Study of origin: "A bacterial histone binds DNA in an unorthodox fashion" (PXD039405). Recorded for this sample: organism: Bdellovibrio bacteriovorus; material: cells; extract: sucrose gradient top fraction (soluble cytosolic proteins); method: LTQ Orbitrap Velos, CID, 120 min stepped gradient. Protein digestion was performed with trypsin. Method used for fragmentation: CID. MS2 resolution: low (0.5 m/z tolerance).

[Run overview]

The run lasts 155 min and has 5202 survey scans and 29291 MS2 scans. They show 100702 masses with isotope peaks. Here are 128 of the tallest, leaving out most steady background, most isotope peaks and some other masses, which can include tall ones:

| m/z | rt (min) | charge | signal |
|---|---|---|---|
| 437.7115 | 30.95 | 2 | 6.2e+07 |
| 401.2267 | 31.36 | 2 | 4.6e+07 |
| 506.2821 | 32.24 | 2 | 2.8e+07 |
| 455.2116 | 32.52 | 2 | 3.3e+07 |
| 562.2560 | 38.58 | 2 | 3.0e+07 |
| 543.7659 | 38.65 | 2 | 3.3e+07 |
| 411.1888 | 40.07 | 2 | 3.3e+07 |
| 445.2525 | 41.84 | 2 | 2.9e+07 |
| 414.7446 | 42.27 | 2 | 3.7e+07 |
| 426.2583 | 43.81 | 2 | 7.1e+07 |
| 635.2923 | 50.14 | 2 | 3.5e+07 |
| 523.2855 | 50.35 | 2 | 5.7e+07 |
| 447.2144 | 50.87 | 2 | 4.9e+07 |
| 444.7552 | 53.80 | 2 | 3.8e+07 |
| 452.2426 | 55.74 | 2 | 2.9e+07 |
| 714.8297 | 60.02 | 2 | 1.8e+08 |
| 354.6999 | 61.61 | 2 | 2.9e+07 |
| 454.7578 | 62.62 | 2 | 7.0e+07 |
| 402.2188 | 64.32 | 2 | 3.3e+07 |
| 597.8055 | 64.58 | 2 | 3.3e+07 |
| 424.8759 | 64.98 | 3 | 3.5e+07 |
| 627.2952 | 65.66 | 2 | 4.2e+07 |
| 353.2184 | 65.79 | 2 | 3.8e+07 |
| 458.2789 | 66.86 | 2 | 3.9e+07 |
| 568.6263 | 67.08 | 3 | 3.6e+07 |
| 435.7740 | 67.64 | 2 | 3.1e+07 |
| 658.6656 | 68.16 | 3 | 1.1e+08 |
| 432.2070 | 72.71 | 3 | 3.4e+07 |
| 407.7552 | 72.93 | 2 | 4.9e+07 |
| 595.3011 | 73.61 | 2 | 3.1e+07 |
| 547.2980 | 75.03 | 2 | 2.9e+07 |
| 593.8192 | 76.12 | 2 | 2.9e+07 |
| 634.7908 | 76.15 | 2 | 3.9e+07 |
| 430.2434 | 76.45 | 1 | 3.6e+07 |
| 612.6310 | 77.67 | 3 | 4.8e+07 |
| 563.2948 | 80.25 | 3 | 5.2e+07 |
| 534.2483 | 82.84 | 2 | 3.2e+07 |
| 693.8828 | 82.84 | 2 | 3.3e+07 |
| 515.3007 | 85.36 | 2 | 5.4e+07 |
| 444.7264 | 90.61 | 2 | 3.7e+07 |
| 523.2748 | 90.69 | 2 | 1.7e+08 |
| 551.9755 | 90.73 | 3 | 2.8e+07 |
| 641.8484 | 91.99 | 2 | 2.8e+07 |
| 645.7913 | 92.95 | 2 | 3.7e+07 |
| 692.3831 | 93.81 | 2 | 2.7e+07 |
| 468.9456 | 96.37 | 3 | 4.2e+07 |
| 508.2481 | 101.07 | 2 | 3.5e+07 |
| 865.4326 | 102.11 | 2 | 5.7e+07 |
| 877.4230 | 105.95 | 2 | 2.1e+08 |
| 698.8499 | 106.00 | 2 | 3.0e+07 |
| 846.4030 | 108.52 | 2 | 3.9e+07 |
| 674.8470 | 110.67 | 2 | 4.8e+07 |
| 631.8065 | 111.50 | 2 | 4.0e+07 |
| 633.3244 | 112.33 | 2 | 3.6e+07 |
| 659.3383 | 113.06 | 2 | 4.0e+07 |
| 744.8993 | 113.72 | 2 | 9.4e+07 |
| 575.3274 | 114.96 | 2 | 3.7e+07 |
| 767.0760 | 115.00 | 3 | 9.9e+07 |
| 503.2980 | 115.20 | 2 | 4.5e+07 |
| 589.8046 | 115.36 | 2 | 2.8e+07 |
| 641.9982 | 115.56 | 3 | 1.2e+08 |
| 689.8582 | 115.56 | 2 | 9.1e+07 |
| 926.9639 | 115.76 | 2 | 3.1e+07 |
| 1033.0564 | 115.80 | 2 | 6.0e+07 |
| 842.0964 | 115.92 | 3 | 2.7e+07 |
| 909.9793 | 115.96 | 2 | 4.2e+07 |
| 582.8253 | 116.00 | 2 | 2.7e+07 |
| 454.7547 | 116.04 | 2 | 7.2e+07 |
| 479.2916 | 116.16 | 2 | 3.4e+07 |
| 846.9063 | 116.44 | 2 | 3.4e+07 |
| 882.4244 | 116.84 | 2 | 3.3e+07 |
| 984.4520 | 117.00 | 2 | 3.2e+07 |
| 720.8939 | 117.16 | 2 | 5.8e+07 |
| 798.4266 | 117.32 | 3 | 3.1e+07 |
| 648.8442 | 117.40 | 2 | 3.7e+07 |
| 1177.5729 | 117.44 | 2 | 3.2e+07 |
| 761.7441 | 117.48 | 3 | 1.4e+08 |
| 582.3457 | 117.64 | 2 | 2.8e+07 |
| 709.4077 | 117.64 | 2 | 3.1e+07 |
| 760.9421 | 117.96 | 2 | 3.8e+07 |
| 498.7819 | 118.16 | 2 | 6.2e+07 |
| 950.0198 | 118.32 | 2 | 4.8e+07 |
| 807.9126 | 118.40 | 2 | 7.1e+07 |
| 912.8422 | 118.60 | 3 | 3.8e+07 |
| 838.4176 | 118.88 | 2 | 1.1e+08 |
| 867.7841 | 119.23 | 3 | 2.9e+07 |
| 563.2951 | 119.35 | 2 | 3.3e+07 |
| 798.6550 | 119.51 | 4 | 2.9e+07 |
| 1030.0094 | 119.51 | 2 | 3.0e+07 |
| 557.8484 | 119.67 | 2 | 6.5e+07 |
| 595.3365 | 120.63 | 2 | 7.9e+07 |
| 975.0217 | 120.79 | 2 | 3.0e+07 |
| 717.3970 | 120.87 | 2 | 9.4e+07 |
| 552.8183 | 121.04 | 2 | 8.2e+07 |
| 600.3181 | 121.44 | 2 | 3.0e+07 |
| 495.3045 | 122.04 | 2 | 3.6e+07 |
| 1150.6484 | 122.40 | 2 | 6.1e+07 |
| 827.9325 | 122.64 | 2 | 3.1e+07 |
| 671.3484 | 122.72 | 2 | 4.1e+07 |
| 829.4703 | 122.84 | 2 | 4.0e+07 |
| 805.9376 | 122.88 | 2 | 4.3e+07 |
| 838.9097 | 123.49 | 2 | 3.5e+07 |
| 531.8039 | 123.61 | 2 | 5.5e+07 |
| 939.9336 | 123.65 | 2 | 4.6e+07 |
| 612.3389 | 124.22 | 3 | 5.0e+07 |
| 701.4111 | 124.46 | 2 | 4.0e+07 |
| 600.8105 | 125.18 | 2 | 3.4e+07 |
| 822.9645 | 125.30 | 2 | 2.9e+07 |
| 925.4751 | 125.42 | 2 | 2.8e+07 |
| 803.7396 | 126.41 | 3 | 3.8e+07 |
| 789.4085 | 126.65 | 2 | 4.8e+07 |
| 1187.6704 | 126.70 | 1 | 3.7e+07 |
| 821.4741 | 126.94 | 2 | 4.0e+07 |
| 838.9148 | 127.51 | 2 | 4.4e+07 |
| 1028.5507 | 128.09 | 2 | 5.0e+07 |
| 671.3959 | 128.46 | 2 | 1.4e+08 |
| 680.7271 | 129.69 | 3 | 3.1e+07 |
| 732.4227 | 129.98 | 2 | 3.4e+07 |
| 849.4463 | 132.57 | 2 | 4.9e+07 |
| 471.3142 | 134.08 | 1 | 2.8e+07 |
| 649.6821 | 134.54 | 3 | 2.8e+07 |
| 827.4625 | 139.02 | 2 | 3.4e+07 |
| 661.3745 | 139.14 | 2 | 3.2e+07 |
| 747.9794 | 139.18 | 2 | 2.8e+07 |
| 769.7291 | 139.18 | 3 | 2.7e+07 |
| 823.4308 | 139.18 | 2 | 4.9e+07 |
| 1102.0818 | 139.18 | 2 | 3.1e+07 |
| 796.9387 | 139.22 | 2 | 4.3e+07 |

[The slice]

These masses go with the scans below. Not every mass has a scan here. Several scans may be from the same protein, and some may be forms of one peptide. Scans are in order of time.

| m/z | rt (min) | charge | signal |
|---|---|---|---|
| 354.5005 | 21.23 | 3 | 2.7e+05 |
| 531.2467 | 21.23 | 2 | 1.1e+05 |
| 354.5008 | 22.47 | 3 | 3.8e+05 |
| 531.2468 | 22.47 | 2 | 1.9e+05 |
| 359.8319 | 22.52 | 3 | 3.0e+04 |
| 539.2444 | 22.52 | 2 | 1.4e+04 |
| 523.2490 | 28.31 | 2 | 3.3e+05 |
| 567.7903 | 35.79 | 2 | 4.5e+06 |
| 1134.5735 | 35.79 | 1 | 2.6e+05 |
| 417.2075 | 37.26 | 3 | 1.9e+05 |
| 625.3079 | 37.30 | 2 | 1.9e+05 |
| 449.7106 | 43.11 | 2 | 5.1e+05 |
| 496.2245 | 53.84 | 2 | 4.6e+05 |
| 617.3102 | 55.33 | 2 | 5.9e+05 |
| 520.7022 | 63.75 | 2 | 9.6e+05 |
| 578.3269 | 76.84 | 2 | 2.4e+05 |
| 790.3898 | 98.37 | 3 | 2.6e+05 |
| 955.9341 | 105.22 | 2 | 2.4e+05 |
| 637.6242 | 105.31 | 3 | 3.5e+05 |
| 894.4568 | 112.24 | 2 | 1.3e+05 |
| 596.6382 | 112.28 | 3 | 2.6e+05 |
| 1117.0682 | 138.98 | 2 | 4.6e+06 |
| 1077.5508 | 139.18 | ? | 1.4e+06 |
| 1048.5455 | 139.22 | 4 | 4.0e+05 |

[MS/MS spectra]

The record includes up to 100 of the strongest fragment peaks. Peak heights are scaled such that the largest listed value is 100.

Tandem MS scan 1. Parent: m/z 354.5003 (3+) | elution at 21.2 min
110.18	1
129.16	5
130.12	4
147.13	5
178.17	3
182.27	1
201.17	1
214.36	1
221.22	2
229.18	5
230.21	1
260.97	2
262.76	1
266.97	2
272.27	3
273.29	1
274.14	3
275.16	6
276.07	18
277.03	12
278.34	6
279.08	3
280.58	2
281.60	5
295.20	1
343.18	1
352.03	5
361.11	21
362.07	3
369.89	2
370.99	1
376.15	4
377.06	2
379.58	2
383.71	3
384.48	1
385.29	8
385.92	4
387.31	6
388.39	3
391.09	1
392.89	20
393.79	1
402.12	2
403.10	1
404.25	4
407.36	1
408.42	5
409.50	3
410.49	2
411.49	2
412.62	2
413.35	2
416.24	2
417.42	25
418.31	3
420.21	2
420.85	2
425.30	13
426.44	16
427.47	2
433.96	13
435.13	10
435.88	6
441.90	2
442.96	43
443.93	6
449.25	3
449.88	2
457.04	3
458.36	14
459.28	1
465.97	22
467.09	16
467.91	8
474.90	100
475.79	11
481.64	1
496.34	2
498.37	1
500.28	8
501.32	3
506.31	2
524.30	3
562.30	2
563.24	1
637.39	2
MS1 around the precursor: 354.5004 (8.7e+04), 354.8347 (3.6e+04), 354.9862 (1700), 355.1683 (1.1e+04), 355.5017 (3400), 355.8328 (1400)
What each peak is: 147.13 y(1) +K; 425.30 y(3) +M(+15.99)M; 417.42 y(6)++ +RDH; 474.90 y(7)++ +D; 229.18 b(2) +ID; 385.29 b(3) +R; 500.28 b(4) +D; 637.39 b(5) +H; 392.89 b(6)++ +M(+15.99); 458.36 b(7)++ +M; 129.16 y(1)-H2O; 465.97 y(7)-H2O++; 501.32 b(4) isotope
Candidate: IDRDHM(+15.99)MK [favoured, 80%]; or IDRDHMM(+15.99)K [outside chance, 20%]
Source protein: Putative methyl accepting chemotaxis protein (Bd1340, Q6MNB9)

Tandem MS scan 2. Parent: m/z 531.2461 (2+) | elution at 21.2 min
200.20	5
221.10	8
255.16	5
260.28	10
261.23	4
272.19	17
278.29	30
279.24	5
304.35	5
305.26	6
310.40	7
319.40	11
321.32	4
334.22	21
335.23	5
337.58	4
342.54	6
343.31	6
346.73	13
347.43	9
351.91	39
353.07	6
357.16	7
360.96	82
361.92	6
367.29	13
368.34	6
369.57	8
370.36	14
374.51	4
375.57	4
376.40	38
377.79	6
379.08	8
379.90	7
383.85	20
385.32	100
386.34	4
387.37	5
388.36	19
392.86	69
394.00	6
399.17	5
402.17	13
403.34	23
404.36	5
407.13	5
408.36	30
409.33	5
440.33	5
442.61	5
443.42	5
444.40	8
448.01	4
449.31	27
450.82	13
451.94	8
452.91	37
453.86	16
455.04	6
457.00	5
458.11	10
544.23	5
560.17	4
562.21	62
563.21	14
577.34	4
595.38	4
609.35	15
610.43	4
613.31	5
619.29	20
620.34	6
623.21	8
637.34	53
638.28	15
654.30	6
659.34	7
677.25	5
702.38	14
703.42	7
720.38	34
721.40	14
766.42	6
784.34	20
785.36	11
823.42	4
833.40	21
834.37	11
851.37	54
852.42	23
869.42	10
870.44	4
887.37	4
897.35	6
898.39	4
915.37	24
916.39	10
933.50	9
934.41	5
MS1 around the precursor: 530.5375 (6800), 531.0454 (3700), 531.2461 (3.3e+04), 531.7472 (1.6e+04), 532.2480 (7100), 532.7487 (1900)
What each peak is: 278.29 y(2) +MK; 562.21 y(4) +HM(+15.99); 677.25 y(5) +D; 833.40 y(6) +R; 385.32 b(3) +IDR; 637.34 b(5) +DH; 784.34 b(6) +M(+15.99); 392.86 b(6)++; 915.37 b(7) +M; 659.34 y(5)-H2O; 367.29 b(3)-H2O; 619.29 b(5)-H2O; 766.42 b(6)-H2O; 897.35 b(7)-H2O; 357.16 a(3); 609.35 a(5); 887.37 a(7); 386.34 b(3) isotope; 563.21 y(4) isotope; 638.28 b(5) isotope; 785.36 b(6) isotope; 834.37 y(6) isotope; 916.39 b(7) isotope
Candidate: IDRDHM(+15.99)MK [secure, 99%]
Source protein: Putative methyl accepting chemotaxis protein (Bd1340, Q6MNB9)

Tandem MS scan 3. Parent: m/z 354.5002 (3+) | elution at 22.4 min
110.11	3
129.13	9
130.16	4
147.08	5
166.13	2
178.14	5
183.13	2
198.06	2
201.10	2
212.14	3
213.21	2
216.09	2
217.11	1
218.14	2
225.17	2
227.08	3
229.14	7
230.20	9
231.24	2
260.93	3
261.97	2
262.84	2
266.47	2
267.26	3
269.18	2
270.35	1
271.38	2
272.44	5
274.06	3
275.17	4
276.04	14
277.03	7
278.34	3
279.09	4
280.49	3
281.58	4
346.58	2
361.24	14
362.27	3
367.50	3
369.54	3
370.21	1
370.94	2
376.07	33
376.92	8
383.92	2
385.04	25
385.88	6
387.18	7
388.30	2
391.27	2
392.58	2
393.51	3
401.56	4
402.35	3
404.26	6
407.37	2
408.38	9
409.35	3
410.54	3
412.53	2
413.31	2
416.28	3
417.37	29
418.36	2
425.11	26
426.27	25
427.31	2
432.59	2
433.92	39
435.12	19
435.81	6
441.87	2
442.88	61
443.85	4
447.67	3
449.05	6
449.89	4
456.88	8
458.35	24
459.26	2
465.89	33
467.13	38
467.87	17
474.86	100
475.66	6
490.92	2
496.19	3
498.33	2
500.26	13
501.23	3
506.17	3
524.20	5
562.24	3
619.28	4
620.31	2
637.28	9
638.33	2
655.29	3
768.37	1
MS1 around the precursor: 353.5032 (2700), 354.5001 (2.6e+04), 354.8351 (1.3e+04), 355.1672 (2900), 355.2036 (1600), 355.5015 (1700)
What each peak is: 147.08 y(1) +K; 425.11 y(3) +M(+15.99)M; 562.24 y(4) +H; 281.58 y(4)++; 417.37 y(6)++ +RD; 474.86 y(7)++ +D; 229.14 b(2) +ID; 500.26 b(4) +RD; 637.28 b(5) +H; 458.35 b(7)++ +M(+15.99)M; 129.13 y(1)-H2O; 408.38 y(6)-H2O++; 465.89 y(7)-H2O++; 619.28 b(5)-H2O; 110.11 Imm-H; 501.23 b(4) isotope; 620.31 b(5)-H2O isotope; 638.33 b(5) isotope
Candidate: IDRDHM(+15.99)MK [uncertain, 55%]; or IDRDHMM(+15.99)K [uncertain, 40%]
Source protein: Putative methyl accepting chemotaxis protein (Bd1340, Q6MNB9)

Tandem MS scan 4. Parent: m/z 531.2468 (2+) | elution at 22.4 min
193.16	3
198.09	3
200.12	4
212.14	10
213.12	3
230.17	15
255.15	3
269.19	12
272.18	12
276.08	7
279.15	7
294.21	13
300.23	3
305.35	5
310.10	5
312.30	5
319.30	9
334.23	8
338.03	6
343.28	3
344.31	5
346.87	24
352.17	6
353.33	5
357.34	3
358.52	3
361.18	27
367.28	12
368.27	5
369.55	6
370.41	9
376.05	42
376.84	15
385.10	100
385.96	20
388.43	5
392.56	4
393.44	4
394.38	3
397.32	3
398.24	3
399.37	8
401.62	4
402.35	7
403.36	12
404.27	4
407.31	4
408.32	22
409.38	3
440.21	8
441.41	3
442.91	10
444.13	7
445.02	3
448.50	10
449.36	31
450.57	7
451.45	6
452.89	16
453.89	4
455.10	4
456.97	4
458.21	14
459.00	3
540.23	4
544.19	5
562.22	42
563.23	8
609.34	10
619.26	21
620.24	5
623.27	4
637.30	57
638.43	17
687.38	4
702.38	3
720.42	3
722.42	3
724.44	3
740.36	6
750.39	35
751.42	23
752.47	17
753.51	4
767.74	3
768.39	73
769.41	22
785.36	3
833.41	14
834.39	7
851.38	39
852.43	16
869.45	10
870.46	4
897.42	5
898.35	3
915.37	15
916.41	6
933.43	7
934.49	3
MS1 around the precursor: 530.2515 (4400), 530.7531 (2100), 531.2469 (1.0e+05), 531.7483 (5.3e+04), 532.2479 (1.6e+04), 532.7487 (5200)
The same precursor as scan 2. A modification may sit on another residue here, which would move the fragments between the two sites. Shared peaks include that scan's b(3), b(5), b(7), y(4) and y(6).
What each peak is: 294.21 y(2) +M(+15.99)K; 562.22 y(4) +HM; 833.41 y(6) +RD; 385.10 b(3) +IDR; 637.30 b(5) +DH; 319.30 b(5)++; 768.39 b(6) +M; 915.37 b(7) +M(+15.99); 458.21 b(7)++; 367.28 b(3)-H2O; 619.26 b(5)-H2O; 750.39 b(6)-H2O; 897.42 b(7)-H2O; 609.34 a(5); 385.96 b(3) isotope; 563.23 y(4) isotope; 638.43 b(5) isotope; 769.41 b(6) isotope; 834.39 y(6) isotope; 916.41 b(7) isotope
Candidate: IDRDHMM(+15.99)K [probable, 95%]
Source protein: Putative methyl accepting chemotaxis protein (Bd1340, Q6MNB9)

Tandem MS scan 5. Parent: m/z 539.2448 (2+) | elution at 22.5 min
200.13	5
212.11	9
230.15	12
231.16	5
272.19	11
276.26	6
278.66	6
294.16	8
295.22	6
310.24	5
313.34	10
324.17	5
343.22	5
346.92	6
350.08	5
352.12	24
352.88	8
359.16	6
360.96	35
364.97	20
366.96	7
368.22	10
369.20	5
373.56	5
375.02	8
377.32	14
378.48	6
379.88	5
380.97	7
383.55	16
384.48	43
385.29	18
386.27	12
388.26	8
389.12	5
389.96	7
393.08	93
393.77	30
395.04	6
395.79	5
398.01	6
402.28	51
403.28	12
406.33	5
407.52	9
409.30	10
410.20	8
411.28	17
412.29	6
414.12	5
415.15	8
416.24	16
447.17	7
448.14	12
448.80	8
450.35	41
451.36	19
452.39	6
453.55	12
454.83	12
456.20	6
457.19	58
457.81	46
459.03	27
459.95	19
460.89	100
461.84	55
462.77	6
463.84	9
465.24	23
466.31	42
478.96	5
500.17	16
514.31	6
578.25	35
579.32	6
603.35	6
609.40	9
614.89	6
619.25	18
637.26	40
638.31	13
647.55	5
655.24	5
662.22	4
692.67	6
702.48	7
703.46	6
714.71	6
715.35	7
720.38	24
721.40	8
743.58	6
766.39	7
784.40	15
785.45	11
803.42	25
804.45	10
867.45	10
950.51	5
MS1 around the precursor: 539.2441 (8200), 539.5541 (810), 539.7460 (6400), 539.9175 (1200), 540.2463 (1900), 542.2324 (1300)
Compared with scan 4, the neutral mass is about 16.00 Da heavier. The peaks in common include scan 4's b(5) and y(2). Shifted by that mass, divided by the ion's charge: scan 4's b(6) to 784.40, b(7)++ to 466.31, y(4) to 578.25.
What each peak is: 294.16 y(2) +M(+15.99)K; 578.25 y(4) +HM(+15.99); 500.17 b(4); 637.26 b(5) +H; 784.40 b(6) +M(+15.99); 466.31 b(7)++ +M(+15.99); 368.22 b(3)-NH3; 619.25 b(5)-H2O; 766.39 b(6)-H2O; 579.32 y(4) isotope; 638.31 b(5) isotope
Candidate: IDRDHM(+15.99)M(+15.99)K [probable, 90%]
Source protein: Putative methyl accepting chemotaxis protein (Bd1340, Q6MNB9)

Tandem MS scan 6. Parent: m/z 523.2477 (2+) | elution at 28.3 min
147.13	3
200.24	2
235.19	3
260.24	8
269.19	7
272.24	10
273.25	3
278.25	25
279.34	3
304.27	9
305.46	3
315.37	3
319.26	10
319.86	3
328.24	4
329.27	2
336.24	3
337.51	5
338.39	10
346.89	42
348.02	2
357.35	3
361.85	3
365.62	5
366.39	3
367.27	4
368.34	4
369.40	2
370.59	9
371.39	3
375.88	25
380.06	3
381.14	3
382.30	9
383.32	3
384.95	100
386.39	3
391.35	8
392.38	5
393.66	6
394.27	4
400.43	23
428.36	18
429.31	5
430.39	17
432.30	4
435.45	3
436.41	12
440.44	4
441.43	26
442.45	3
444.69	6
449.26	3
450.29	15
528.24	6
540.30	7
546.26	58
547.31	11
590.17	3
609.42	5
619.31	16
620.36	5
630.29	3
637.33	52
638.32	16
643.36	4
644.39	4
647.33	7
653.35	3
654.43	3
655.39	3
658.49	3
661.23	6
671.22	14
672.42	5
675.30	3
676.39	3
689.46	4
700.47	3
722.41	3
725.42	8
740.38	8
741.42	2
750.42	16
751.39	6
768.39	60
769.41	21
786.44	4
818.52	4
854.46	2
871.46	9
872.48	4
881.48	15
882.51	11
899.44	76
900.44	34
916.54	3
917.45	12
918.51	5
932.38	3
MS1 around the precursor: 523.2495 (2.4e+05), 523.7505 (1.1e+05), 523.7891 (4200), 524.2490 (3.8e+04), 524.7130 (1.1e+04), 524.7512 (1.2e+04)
Relative to scan 2, this peptide measures about 16.00 Da lighter. Recurring here: that scan's b(5) and y(2). Shifted by that mass, divided by the ion's charge: scan 2's b(6) to 768.39, b(6)++ to 384.95, b(7) to 899.44, y(4) to 546.26, y(5) to 661.23.
What each peak is: 147.13 y(1) +K; 278.25 y(2) +M; 546.26 y(4) +HM; 661.23 y(5) +D; 932.38 y(7) +DR; 637.33 b(5); 319.26 b(5)++; 768.39 b(6) +M; 384.95 b(6)++; 899.44 b(7) +M; 450.29 b(7)++; 260.24 y(2)-H2O; 643.36 y(5)-H2O; 367.27 b(3)-H2O; 619.31 b(5)-H2O; 750.42 b(6)-H2O; 881.48 b(7)-H2O; 357.35 a(3); 871.46 a(7); 547.31 y(4) isotope; 638.32 b(5) isotope; 769.41 b(6) isotope; 900.44 b(7) isotope
Candidate: IDRDHMMK [probable, 95%]
Source protein: Putative methyl accepting chemotaxis protein (Bd1340, Q6MNB9)

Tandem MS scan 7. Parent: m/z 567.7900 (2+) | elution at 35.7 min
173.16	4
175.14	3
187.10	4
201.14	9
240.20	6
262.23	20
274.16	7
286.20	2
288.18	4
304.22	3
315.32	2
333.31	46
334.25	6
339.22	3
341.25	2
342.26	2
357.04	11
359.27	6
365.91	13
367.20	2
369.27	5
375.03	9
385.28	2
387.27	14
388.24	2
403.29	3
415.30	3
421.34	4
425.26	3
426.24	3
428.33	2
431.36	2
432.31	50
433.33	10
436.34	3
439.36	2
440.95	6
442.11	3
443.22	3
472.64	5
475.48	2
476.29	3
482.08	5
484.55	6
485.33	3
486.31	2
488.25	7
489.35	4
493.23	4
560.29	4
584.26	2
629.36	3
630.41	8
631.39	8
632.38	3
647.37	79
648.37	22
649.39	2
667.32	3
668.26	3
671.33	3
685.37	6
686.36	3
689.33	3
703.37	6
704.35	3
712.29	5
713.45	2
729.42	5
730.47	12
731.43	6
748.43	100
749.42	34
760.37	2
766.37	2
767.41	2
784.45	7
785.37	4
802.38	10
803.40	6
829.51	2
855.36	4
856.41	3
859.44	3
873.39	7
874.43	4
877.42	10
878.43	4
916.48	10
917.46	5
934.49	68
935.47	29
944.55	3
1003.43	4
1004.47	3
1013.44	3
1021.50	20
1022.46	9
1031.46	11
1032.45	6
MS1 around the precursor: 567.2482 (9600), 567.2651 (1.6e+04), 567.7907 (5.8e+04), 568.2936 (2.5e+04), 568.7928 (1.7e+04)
What each peak is: 175.14 y(1) +R; 262.23 y(2) +S; 333.31 y(3) +A; 432.31 y(4) +V; 560.29 y(5) +Q; 647.37 y(6) +S; 748.43 y(7) +T; 375.03 y(7)++; 877.42 y(8) +E; 934.49 y(9) +G; 1021.50 y(10) +S; 201.14 b(2) +LS; 387.27 b(4) +GE; 488.25 b(5) +T; 703.37 b(7) +SQ; 802.38 b(8) +V; 873.39 b(9) +A; 415.30 y(4)-NH3; 629.36 y(6)-H2O; 630.41 y(6)-NH3; 730.47 y(7)-H2O; 365.91 y(7)-H2O++; 859.44 y(8)-H2O; 916.48 y(9)-H2O; 240.20 b(3)-H2O; 369.27 b(4)-H2O; 685.37 b(7)-H2O; 784.45 b(8)-H2O; 173.16 a(2); 359.27 a(4); 388.24 b(4) isotope; 433.33 y(4) isotope; 648.37 y(6) isotope; 704.35 b(7) isotope; 749.42 y(7) isotope; 803.40 b(8) isotope; 874.43 b(9) isotope; 878.43 y(8) isotope; 935.47 y(9) isotope; 1022.46 y(10) isotope
Candidate: LSGETSQVASR [secure, 99%]
Source protein: Putative methyl accepting chemotaxis protein (Bd1340, Q6MNB9)

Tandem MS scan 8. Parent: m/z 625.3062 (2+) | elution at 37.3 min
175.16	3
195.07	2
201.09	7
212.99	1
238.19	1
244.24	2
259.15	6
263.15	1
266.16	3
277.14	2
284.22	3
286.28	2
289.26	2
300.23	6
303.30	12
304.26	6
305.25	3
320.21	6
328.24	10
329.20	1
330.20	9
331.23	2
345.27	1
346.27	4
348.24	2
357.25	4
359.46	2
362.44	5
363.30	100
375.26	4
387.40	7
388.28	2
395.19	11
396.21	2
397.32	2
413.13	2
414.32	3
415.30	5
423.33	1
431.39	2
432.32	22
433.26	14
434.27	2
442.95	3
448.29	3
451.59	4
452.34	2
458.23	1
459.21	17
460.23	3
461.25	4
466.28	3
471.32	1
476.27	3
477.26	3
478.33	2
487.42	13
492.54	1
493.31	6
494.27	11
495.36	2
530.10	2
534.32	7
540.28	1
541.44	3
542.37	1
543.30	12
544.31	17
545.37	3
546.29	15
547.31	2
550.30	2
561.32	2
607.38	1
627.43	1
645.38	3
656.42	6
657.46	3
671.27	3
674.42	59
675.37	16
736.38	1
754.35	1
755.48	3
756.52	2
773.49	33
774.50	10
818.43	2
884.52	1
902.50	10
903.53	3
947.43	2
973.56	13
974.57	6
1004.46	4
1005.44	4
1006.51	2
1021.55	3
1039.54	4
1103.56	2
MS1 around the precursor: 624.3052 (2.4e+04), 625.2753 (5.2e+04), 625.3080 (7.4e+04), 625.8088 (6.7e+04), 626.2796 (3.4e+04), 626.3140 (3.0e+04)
What each peak is: 303.30 y(2) +RK; 432.32 y(3) +E; 674.42 y(5) +LE; 773.49 y(6) +V; 387.40 y(6)++; 902.50 y(7) +E; 973.56 y(8) +A; 487.42 y(8)++; 477.26 b(4); 414.32 y(3)-H2O; 415.30 y(3)-NH3; 543.30 y(4)-H2O; 544.31 y(4)-NH3; 656.42 y(5)-H2O; 755.48 y(6)-H2O; 259.15 b(2)-H2O; 330.20 b(3)-H2O; 459.21 b(4)-H2O; 671.27 b(6)-H2O; 320.21 a(3); 460.23 b(4)-H2O isotope; 545.37 y(4)-NH3 isotope; 675.37 y(5) isotope; 774.50 y(6) isotope; 903.53 y(7) isotope; 974.57 y(8) isotope
Candidate: EM(+15.99)AEVLEERK [secure, 99%]
Source protein: Putative methyl accepting chemotaxis protein (Bd1340, Q6MNB9)

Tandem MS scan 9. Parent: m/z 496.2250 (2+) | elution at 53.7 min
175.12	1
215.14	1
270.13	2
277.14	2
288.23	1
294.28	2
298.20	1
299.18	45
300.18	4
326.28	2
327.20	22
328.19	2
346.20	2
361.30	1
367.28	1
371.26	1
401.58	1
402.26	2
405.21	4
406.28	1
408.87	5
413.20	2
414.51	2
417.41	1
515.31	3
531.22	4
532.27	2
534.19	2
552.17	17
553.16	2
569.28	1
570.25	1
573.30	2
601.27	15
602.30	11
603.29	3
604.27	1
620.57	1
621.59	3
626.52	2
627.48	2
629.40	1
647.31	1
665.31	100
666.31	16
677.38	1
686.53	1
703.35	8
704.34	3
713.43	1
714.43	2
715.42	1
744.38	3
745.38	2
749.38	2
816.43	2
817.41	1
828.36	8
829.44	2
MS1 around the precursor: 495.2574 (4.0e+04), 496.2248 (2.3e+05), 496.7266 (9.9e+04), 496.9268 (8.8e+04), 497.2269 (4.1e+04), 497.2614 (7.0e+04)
What each peak is: 294.28 y(2) +M(+15.99)K; 552.17 y(4) +EE; 665.31 y(5) +L; 828.36 y(6) +Y; 327.20 b(2) +YY; 277.14 y(2)-NH3; 405.21 y(3)-H2O; 299.18 a(2); 553.16 y(4) isotope; 666.31 y(5) isotope; 829.44 y(6) isotope
Candidate: YYLEEM(+15.99)K [secure, 99%]
Source protein: Prepilin-type N-terminal cleavage/methylation domain-containing protein (Bd2210, Q6ML13)

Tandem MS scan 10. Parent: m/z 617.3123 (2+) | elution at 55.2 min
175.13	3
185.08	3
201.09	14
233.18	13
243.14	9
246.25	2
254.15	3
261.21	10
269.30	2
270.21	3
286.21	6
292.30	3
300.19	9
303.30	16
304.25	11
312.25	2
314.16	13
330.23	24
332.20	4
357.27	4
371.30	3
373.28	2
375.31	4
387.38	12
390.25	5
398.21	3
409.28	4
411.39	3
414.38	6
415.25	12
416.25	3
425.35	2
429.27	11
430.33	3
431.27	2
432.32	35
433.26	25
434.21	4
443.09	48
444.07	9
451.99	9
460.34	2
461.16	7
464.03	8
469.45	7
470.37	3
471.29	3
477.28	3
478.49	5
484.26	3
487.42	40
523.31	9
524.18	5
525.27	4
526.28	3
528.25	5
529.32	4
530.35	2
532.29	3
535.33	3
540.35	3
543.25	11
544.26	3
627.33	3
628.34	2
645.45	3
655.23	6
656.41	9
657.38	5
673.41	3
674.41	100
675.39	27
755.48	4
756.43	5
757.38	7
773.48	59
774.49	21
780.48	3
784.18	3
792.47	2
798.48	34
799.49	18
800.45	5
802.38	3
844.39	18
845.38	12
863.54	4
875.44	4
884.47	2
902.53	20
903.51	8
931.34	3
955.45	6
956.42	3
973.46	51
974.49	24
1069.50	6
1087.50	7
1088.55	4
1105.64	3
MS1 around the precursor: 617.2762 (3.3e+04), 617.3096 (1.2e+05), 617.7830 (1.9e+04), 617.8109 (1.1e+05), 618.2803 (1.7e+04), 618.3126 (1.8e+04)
Relative to scan 8, this peptide measures about 15.99 Da lighter. Shared peaks include that scan's y(2), y(3), y(5), y(6), y(6)++, y(7), y(8) and y(8)++. Moved by the same mass: that scan's b(4) to 461.16.
What each peak is: 303.30 y(2) +RK; 432.32 y(3) +E; 674.41 y(5) +LE; 773.48 y(6) +V; 387.38 y(6)++; 902.53 y(7) +E; 451.99 y(7)++; 973.46 y(8) +A; 487.42 y(8)++; 261.21 b(2) +EM; 332.20 b(3) +A; 461.16 b(4) +E; 673.41 b(6) +VL; 802.38 b(7) +E; 931.34 b(8) +E; 1087.50 b(9) +R; 286.21 y(2)-NH3; 415.25 y(3)-NH3; 656.41 y(5)-H2O; 755.48 y(6)-H2O; 756.43 y(6)-NH3; 884.47 y(7)-H2O; 243.14 b(2)-H2O; 314.16 b(3)-H2O; 443.09 b(4)-H2O; 1069.50 b(9)-H2O; 233.18 a(2); 532.29 a(5); 543.25 y(4)-H2O or b(5)-NH3; 416.25 y(3)-NH3 isotope; 444.07 b(4)-H2O isotope; 675.39 y(5) isotope; 774.49 y(6) isotope; 974.49 y(8) isotope; 1088.55 b(9) isotope
Candidate: EMAEVLEERK [secure, 99%]
Source protein: Putative methyl accepting chemotaxis protein (Bd1340, Q6MNB9)

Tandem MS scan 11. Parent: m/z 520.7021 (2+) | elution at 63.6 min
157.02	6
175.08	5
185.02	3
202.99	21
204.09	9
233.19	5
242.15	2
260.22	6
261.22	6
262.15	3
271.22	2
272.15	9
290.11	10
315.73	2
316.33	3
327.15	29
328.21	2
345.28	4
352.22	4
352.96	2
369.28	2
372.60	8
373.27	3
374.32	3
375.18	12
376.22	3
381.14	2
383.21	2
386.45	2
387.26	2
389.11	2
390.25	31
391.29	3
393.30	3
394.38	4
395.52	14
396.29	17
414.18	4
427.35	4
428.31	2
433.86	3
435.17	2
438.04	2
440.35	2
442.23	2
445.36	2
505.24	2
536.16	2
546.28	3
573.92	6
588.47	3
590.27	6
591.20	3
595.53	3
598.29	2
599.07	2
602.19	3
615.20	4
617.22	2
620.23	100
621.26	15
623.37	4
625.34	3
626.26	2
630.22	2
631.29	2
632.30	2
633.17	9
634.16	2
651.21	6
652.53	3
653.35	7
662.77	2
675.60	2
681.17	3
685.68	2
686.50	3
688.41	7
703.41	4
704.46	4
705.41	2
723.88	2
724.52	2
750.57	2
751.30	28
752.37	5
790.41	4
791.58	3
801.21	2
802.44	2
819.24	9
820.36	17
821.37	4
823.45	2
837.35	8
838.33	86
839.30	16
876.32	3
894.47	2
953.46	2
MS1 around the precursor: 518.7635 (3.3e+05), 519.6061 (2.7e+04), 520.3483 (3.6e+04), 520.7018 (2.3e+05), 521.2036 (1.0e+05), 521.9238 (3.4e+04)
What each peak is: 204.09 y(2) +GK; 390.25 y(3) +W; 620.23 y(5) +DD; 751.30 y(6) +M; 838.33 y(7) +S; 953.46 y(8) +D; 202.99 b(2) +SD; 290.11 b(3) +S; 536.16 b(5) +MD; 651.21 b(6) +D; 837.35 b(7) +W; 820.36 y(7)-H2O; 185.02 b(2)-H2O; 272.15 b(3)-H2O; 633.17 b(6)-H2O; 819.24 b(7)-H2O; 876.32 b(8)-H2O; 175.08 a(2); 391.29 y(3) isotope; 621.26 y(5) isotope; 634.16 b(6)-H2O isotope; 752.37 y(6) isotope; 839.30 y(7) isotope
Candidate: SDSMDDWGK [secure, 99%]
Source protein: Putative methyl accepting chemotaxis protein (Bd1340, Q6MNB9)

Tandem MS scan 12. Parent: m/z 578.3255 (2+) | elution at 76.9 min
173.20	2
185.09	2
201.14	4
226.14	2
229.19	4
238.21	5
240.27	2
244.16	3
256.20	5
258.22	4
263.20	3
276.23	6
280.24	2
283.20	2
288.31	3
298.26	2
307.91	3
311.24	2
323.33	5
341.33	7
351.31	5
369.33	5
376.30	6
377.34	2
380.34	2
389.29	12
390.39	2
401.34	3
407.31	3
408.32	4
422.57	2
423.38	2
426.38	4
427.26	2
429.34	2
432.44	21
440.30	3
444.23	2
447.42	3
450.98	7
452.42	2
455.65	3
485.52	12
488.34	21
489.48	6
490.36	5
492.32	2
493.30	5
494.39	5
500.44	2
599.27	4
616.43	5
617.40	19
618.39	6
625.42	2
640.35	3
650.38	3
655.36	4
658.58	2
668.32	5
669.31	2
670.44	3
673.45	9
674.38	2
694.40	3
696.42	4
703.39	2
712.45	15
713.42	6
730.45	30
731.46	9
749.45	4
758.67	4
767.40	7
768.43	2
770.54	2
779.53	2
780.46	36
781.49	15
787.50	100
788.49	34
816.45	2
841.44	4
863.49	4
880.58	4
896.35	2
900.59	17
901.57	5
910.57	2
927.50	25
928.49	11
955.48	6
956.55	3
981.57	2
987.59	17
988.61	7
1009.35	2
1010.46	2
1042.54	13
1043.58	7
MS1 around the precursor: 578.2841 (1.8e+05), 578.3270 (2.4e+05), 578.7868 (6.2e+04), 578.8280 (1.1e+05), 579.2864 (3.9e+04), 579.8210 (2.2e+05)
What each peak is: 288.31 y(2) +IR; 401.34 y(3) +L; 488.34 y(4) +S; 616.43 y(5) +Q; 673.45 y(6) +G; 730.45 y(7) +G; 787.50 y(8) +G; 900.59 y(9) +I; 987.59 y(10) +S; 256.20 b(3) +APS; 369.33 b(4) +I; 426.38 b(5) +G; 668.32 b(8) +GGQ; 981.57 b(11) +SLI; 712.45 y(7)-H2O; 485.52 y(10)-H2O++; 238.21 b(3)-H2O; 351.31 b(4)-H2O; 408.32 b(5)-H2O; 650.38 b(8)-H2O; 341.33 a(4); 640.35 a(8); 489.48 y(4) isotope; 669.31 b(8) isotope; 674.38 y(6) isotope; 731.46 y(7) isotope; 788.49 y(8) isotope; 901.57 y(9) isotope; 988.61 y(10) isotope
Candidate: APSIGGGQSLIR [secure, 99%]
Source protein: Prepilin-type N-terminal cleavage/methylation domain-containing protein (Bd2210, Q6ML13)

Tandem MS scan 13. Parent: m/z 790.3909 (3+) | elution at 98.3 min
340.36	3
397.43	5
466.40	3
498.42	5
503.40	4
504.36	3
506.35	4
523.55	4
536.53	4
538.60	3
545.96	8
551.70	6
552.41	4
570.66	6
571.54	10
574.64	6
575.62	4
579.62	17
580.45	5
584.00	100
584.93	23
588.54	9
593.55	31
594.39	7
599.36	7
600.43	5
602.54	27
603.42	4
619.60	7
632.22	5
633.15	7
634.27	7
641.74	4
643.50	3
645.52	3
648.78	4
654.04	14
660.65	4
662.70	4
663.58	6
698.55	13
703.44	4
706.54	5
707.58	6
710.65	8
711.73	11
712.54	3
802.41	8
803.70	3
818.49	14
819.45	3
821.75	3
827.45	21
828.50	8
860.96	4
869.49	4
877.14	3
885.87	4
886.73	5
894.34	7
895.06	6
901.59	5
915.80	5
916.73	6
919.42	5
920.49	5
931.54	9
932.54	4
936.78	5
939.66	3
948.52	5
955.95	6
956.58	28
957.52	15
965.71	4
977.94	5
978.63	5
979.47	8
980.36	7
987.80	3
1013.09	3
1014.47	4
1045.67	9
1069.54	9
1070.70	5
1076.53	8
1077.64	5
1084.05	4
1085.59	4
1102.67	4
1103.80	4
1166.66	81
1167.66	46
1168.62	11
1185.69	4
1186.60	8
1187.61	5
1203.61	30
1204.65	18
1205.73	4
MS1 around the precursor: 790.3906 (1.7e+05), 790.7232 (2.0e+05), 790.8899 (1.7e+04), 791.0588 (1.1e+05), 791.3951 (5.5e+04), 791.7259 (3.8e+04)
What each peak is: -
Candidate: no reliable match

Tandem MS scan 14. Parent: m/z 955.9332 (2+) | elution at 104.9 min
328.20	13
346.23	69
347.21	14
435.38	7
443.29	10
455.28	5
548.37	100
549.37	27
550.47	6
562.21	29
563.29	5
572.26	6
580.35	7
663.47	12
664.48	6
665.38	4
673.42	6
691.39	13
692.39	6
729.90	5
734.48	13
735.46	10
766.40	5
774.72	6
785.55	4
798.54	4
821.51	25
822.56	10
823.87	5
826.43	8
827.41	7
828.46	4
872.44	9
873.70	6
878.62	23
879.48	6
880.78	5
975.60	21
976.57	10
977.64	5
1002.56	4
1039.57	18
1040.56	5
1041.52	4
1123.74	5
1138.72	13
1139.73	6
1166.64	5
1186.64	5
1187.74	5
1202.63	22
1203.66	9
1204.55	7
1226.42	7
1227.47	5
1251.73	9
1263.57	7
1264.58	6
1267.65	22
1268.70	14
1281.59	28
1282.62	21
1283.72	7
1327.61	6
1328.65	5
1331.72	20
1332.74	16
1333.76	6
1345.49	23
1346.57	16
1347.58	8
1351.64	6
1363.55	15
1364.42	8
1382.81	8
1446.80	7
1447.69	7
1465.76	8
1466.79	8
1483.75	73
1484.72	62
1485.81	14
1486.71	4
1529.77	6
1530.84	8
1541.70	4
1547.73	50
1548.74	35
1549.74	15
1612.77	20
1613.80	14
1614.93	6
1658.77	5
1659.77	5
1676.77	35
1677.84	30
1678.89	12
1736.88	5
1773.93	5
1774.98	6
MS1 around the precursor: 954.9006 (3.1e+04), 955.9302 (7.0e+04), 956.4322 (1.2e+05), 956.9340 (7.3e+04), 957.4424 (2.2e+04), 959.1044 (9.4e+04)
What each peak is: 435.38 y(3) +FLR; 548.37 y(4) +L; 663.47 y(5) +D; 734.48 y(6) +A; 821.51 y(7) +S; 1039.57 y(9) +M(+15.99)A; 1202.63 y(10) +Y; 1331.72 y(11) +E; 1446.80 y(12) +D; 1547.73 y(13) +T; 1676.77 y(14) +E; 1773.93 y(15) +P; 580.35 b(5); 872.44 b(7) +EY; 1363.55 b(12); 1736.88 b(15) +LFL; 1529.77 y(13)-H2O; 1658.77 y(14)-H2O; 878.62 y(15)-H2O++; 346.23 b(3)-H2O; 562.21 b(5)-H2O; 691.39 b(6)-H2O; 1345.49 b(12)-H2O; 549.37 y(4) isotope; 664.48 y(5) isotope; 692.39 b(6)-H2O isotope; 822.56 y(7) isotope; 1040.56 y(9) isotope; 1203.66 y(10) isotope; 1332.74 y(11) isotope; 1346.57 b(12)-H2O isotope; 1364.42 b(12) isotope; 1447.69 y(12) isotope; 1548.74 y(13) isotope; 1677.84 y(14) isotope; 1774.98 y(15) isotope
Candidate: HPETDEYM(+15.99)ASADLFLR [secure, 99%]
Source protein: Prepilin-type N-terminal cleavage/methylation domain-containing protein (Bd2210, Q6ML13)

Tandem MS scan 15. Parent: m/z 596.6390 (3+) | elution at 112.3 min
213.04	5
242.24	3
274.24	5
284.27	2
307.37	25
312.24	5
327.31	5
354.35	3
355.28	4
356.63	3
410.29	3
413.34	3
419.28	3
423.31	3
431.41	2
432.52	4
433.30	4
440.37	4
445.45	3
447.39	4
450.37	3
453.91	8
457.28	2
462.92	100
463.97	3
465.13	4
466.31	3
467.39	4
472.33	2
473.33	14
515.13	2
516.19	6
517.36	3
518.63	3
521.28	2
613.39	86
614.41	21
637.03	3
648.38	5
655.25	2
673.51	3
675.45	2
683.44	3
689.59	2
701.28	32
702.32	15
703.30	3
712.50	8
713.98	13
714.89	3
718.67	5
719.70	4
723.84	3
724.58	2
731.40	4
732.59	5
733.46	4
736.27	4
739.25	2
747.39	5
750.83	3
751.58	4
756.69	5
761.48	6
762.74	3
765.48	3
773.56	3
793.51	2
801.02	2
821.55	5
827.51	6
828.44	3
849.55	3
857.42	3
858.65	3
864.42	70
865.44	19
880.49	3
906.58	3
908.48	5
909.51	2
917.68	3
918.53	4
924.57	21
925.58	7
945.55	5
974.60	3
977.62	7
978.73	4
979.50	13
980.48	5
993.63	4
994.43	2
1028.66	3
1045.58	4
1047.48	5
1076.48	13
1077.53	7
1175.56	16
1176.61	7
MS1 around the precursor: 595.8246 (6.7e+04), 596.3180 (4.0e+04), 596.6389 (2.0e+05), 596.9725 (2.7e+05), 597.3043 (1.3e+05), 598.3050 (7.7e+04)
What each peak is: 613.39 y(6); 307.37 y(6)++; 712.50 y(7) +V; 827.51 y(8) +D; 924.57 y(9) +P; 462.92 y(9)++; 423.31 b(3) +KFF; 701.28 b(5) +DY; 864.42 b(6) +Y; 1076.48 b(8) +PD; 1175.56 b(9) +V; 242.24 y(2)-H2O; 453.91 y(9)-H2O++; 521.28 b(4)-NH3; 614.41 y(6) isotope; 702.32 b(5) isotope; 828.44 y(8) isotope; 865.44 b(6) isotope; 925.58 y(9) isotope; 1077.53 b(8) isotope; 1176.61 b(9) isotope
Candidate: KFFDYYPDVPANAIK [secure, 99%]
Source protein: Prepilin-type N-terminal cleavage/methylation domain-containing protein (Bd2210, Q6ML13)

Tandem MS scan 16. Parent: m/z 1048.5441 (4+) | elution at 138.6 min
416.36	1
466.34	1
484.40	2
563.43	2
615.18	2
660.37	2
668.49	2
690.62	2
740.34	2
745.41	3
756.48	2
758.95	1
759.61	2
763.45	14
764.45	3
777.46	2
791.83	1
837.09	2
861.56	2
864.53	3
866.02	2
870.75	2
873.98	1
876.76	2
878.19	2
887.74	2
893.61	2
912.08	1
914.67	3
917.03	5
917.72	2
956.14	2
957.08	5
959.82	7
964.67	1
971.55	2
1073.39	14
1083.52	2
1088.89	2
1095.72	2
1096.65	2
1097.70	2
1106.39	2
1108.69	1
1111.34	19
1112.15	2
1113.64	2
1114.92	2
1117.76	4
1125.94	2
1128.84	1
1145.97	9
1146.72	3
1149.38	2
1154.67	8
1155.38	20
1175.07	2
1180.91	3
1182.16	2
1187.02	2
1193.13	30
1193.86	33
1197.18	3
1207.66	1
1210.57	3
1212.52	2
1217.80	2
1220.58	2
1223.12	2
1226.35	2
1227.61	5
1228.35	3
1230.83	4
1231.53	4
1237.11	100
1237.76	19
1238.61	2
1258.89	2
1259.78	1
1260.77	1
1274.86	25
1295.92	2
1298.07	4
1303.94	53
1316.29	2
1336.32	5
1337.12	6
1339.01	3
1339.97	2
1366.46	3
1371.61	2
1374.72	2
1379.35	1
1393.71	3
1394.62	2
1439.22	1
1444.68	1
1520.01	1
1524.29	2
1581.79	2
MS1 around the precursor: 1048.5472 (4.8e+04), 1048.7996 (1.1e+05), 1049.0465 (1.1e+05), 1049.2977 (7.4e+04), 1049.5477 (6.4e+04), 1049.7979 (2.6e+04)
What each peak is: -
Candidate: unidentified

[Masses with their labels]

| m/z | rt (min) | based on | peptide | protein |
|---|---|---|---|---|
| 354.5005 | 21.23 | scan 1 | IDRDHM(+15.99)MK (site uncertain) | Putative methyl accepting chemotaxis protein (Q6MNB9) |
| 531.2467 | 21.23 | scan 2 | IDRDHM(+15.99)MK | Putative methyl accepting chemotaxis protein (Q6MNB9) |
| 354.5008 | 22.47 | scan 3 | IDRDHM(+15.99)MK (site uncertain) | Putative methyl accepting chemotaxis protein (Q6MNB9) |
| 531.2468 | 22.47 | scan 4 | IDRDHMM(+15.99)K | Putative methyl accepting chemotaxis protein (Q6MNB9) |
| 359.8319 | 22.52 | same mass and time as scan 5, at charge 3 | IDRDHM(+15.99)M(+15.99)K | Putative methyl accepting chemotaxis protein (Q6MNB9) |
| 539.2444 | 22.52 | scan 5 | IDRDHM(+15.99)M(+15.99)K | Putative methyl accepting chemotaxis protein (Q6MNB9) |
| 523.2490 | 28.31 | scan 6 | IDRDHMMK | Putative methyl accepting chemotaxis protein (Q6MNB9) |
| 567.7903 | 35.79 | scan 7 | LSGETSQVASR | Putative methyl accepting chemotaxis protein (Q6MNB9) |
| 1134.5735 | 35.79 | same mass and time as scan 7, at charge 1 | LSGETSQVASR | Putative methyl accepting chemotaxis protein (Q6MNB9) |
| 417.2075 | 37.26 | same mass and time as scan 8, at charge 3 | EM(+15.99)AEVLEERK | Putative methyl accepting chemotaxis protein (Q6MNB9) |
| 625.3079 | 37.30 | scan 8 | EM(+15.99)AEVLEERK | Putative methyl accepting chemotaxis protein (Q6MNB9) |
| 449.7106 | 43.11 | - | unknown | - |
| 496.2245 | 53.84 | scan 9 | YYLEEM(+15.99)K | Prepilin-type N-terminal cleavage/methylation domain-containing protein (Q6ML13) |
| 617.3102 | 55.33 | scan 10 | EMAEVLEERK | Putative methyl accepting chemotaxis protein (Q6MNB9) |
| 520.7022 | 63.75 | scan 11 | SDSMDDWGK | Putative methyl accepting chemotaxis protein (Q6MNB9) |
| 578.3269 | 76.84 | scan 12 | APSIGGGQSLIR | Prepilin-type N-terminal cleavage/methylation domain-containing protein (Q6ML13) |
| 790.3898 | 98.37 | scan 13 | unknown | - |
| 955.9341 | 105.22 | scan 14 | HPETDEYM(+15.99)ASADLFLR | Prepilin-type N-terminal cleavage/methylation domain-containing protein (Q6ML13) |
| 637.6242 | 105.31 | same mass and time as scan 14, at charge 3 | HPETDEYM(+15.99)ASADLFLR | Prepilin-type N-terminal cleavage/methylation domain-containing protein (Q6ML13) |
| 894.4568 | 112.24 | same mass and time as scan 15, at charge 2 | KFFDYYPDVPANAIK | Prepilin-type N-terminal cleavage/methylation domain-containing protein (Q6ML13) |
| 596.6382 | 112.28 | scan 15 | KFFDYYPDVPANAIK | Prepilin-type N-terminal cleavage/methylation domain-containing protein (Q6ML13) |
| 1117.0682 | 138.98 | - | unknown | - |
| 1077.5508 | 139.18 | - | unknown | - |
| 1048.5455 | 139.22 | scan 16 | unknown | - |

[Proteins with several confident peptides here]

- Scans 1, 2, 3, 4, 5, 6, 7, 8, 10 and 11: 4 peptides of Putative methyl accepting chemotaxis protein (Bd1340, Q6MNB9). These scans cover residues 50-57, 93-102, 282-292 and 516-524 of its 531 residues.
- Scans 9, 12, 14 and 15: 4 peptides of Prepilin-type N-terminal cleavage/methylation domain-containing protein (Bd2210, Q6ML13). These scans cover residues 82-96, 224-239, 241-252 and 261-267 of its 328 residues.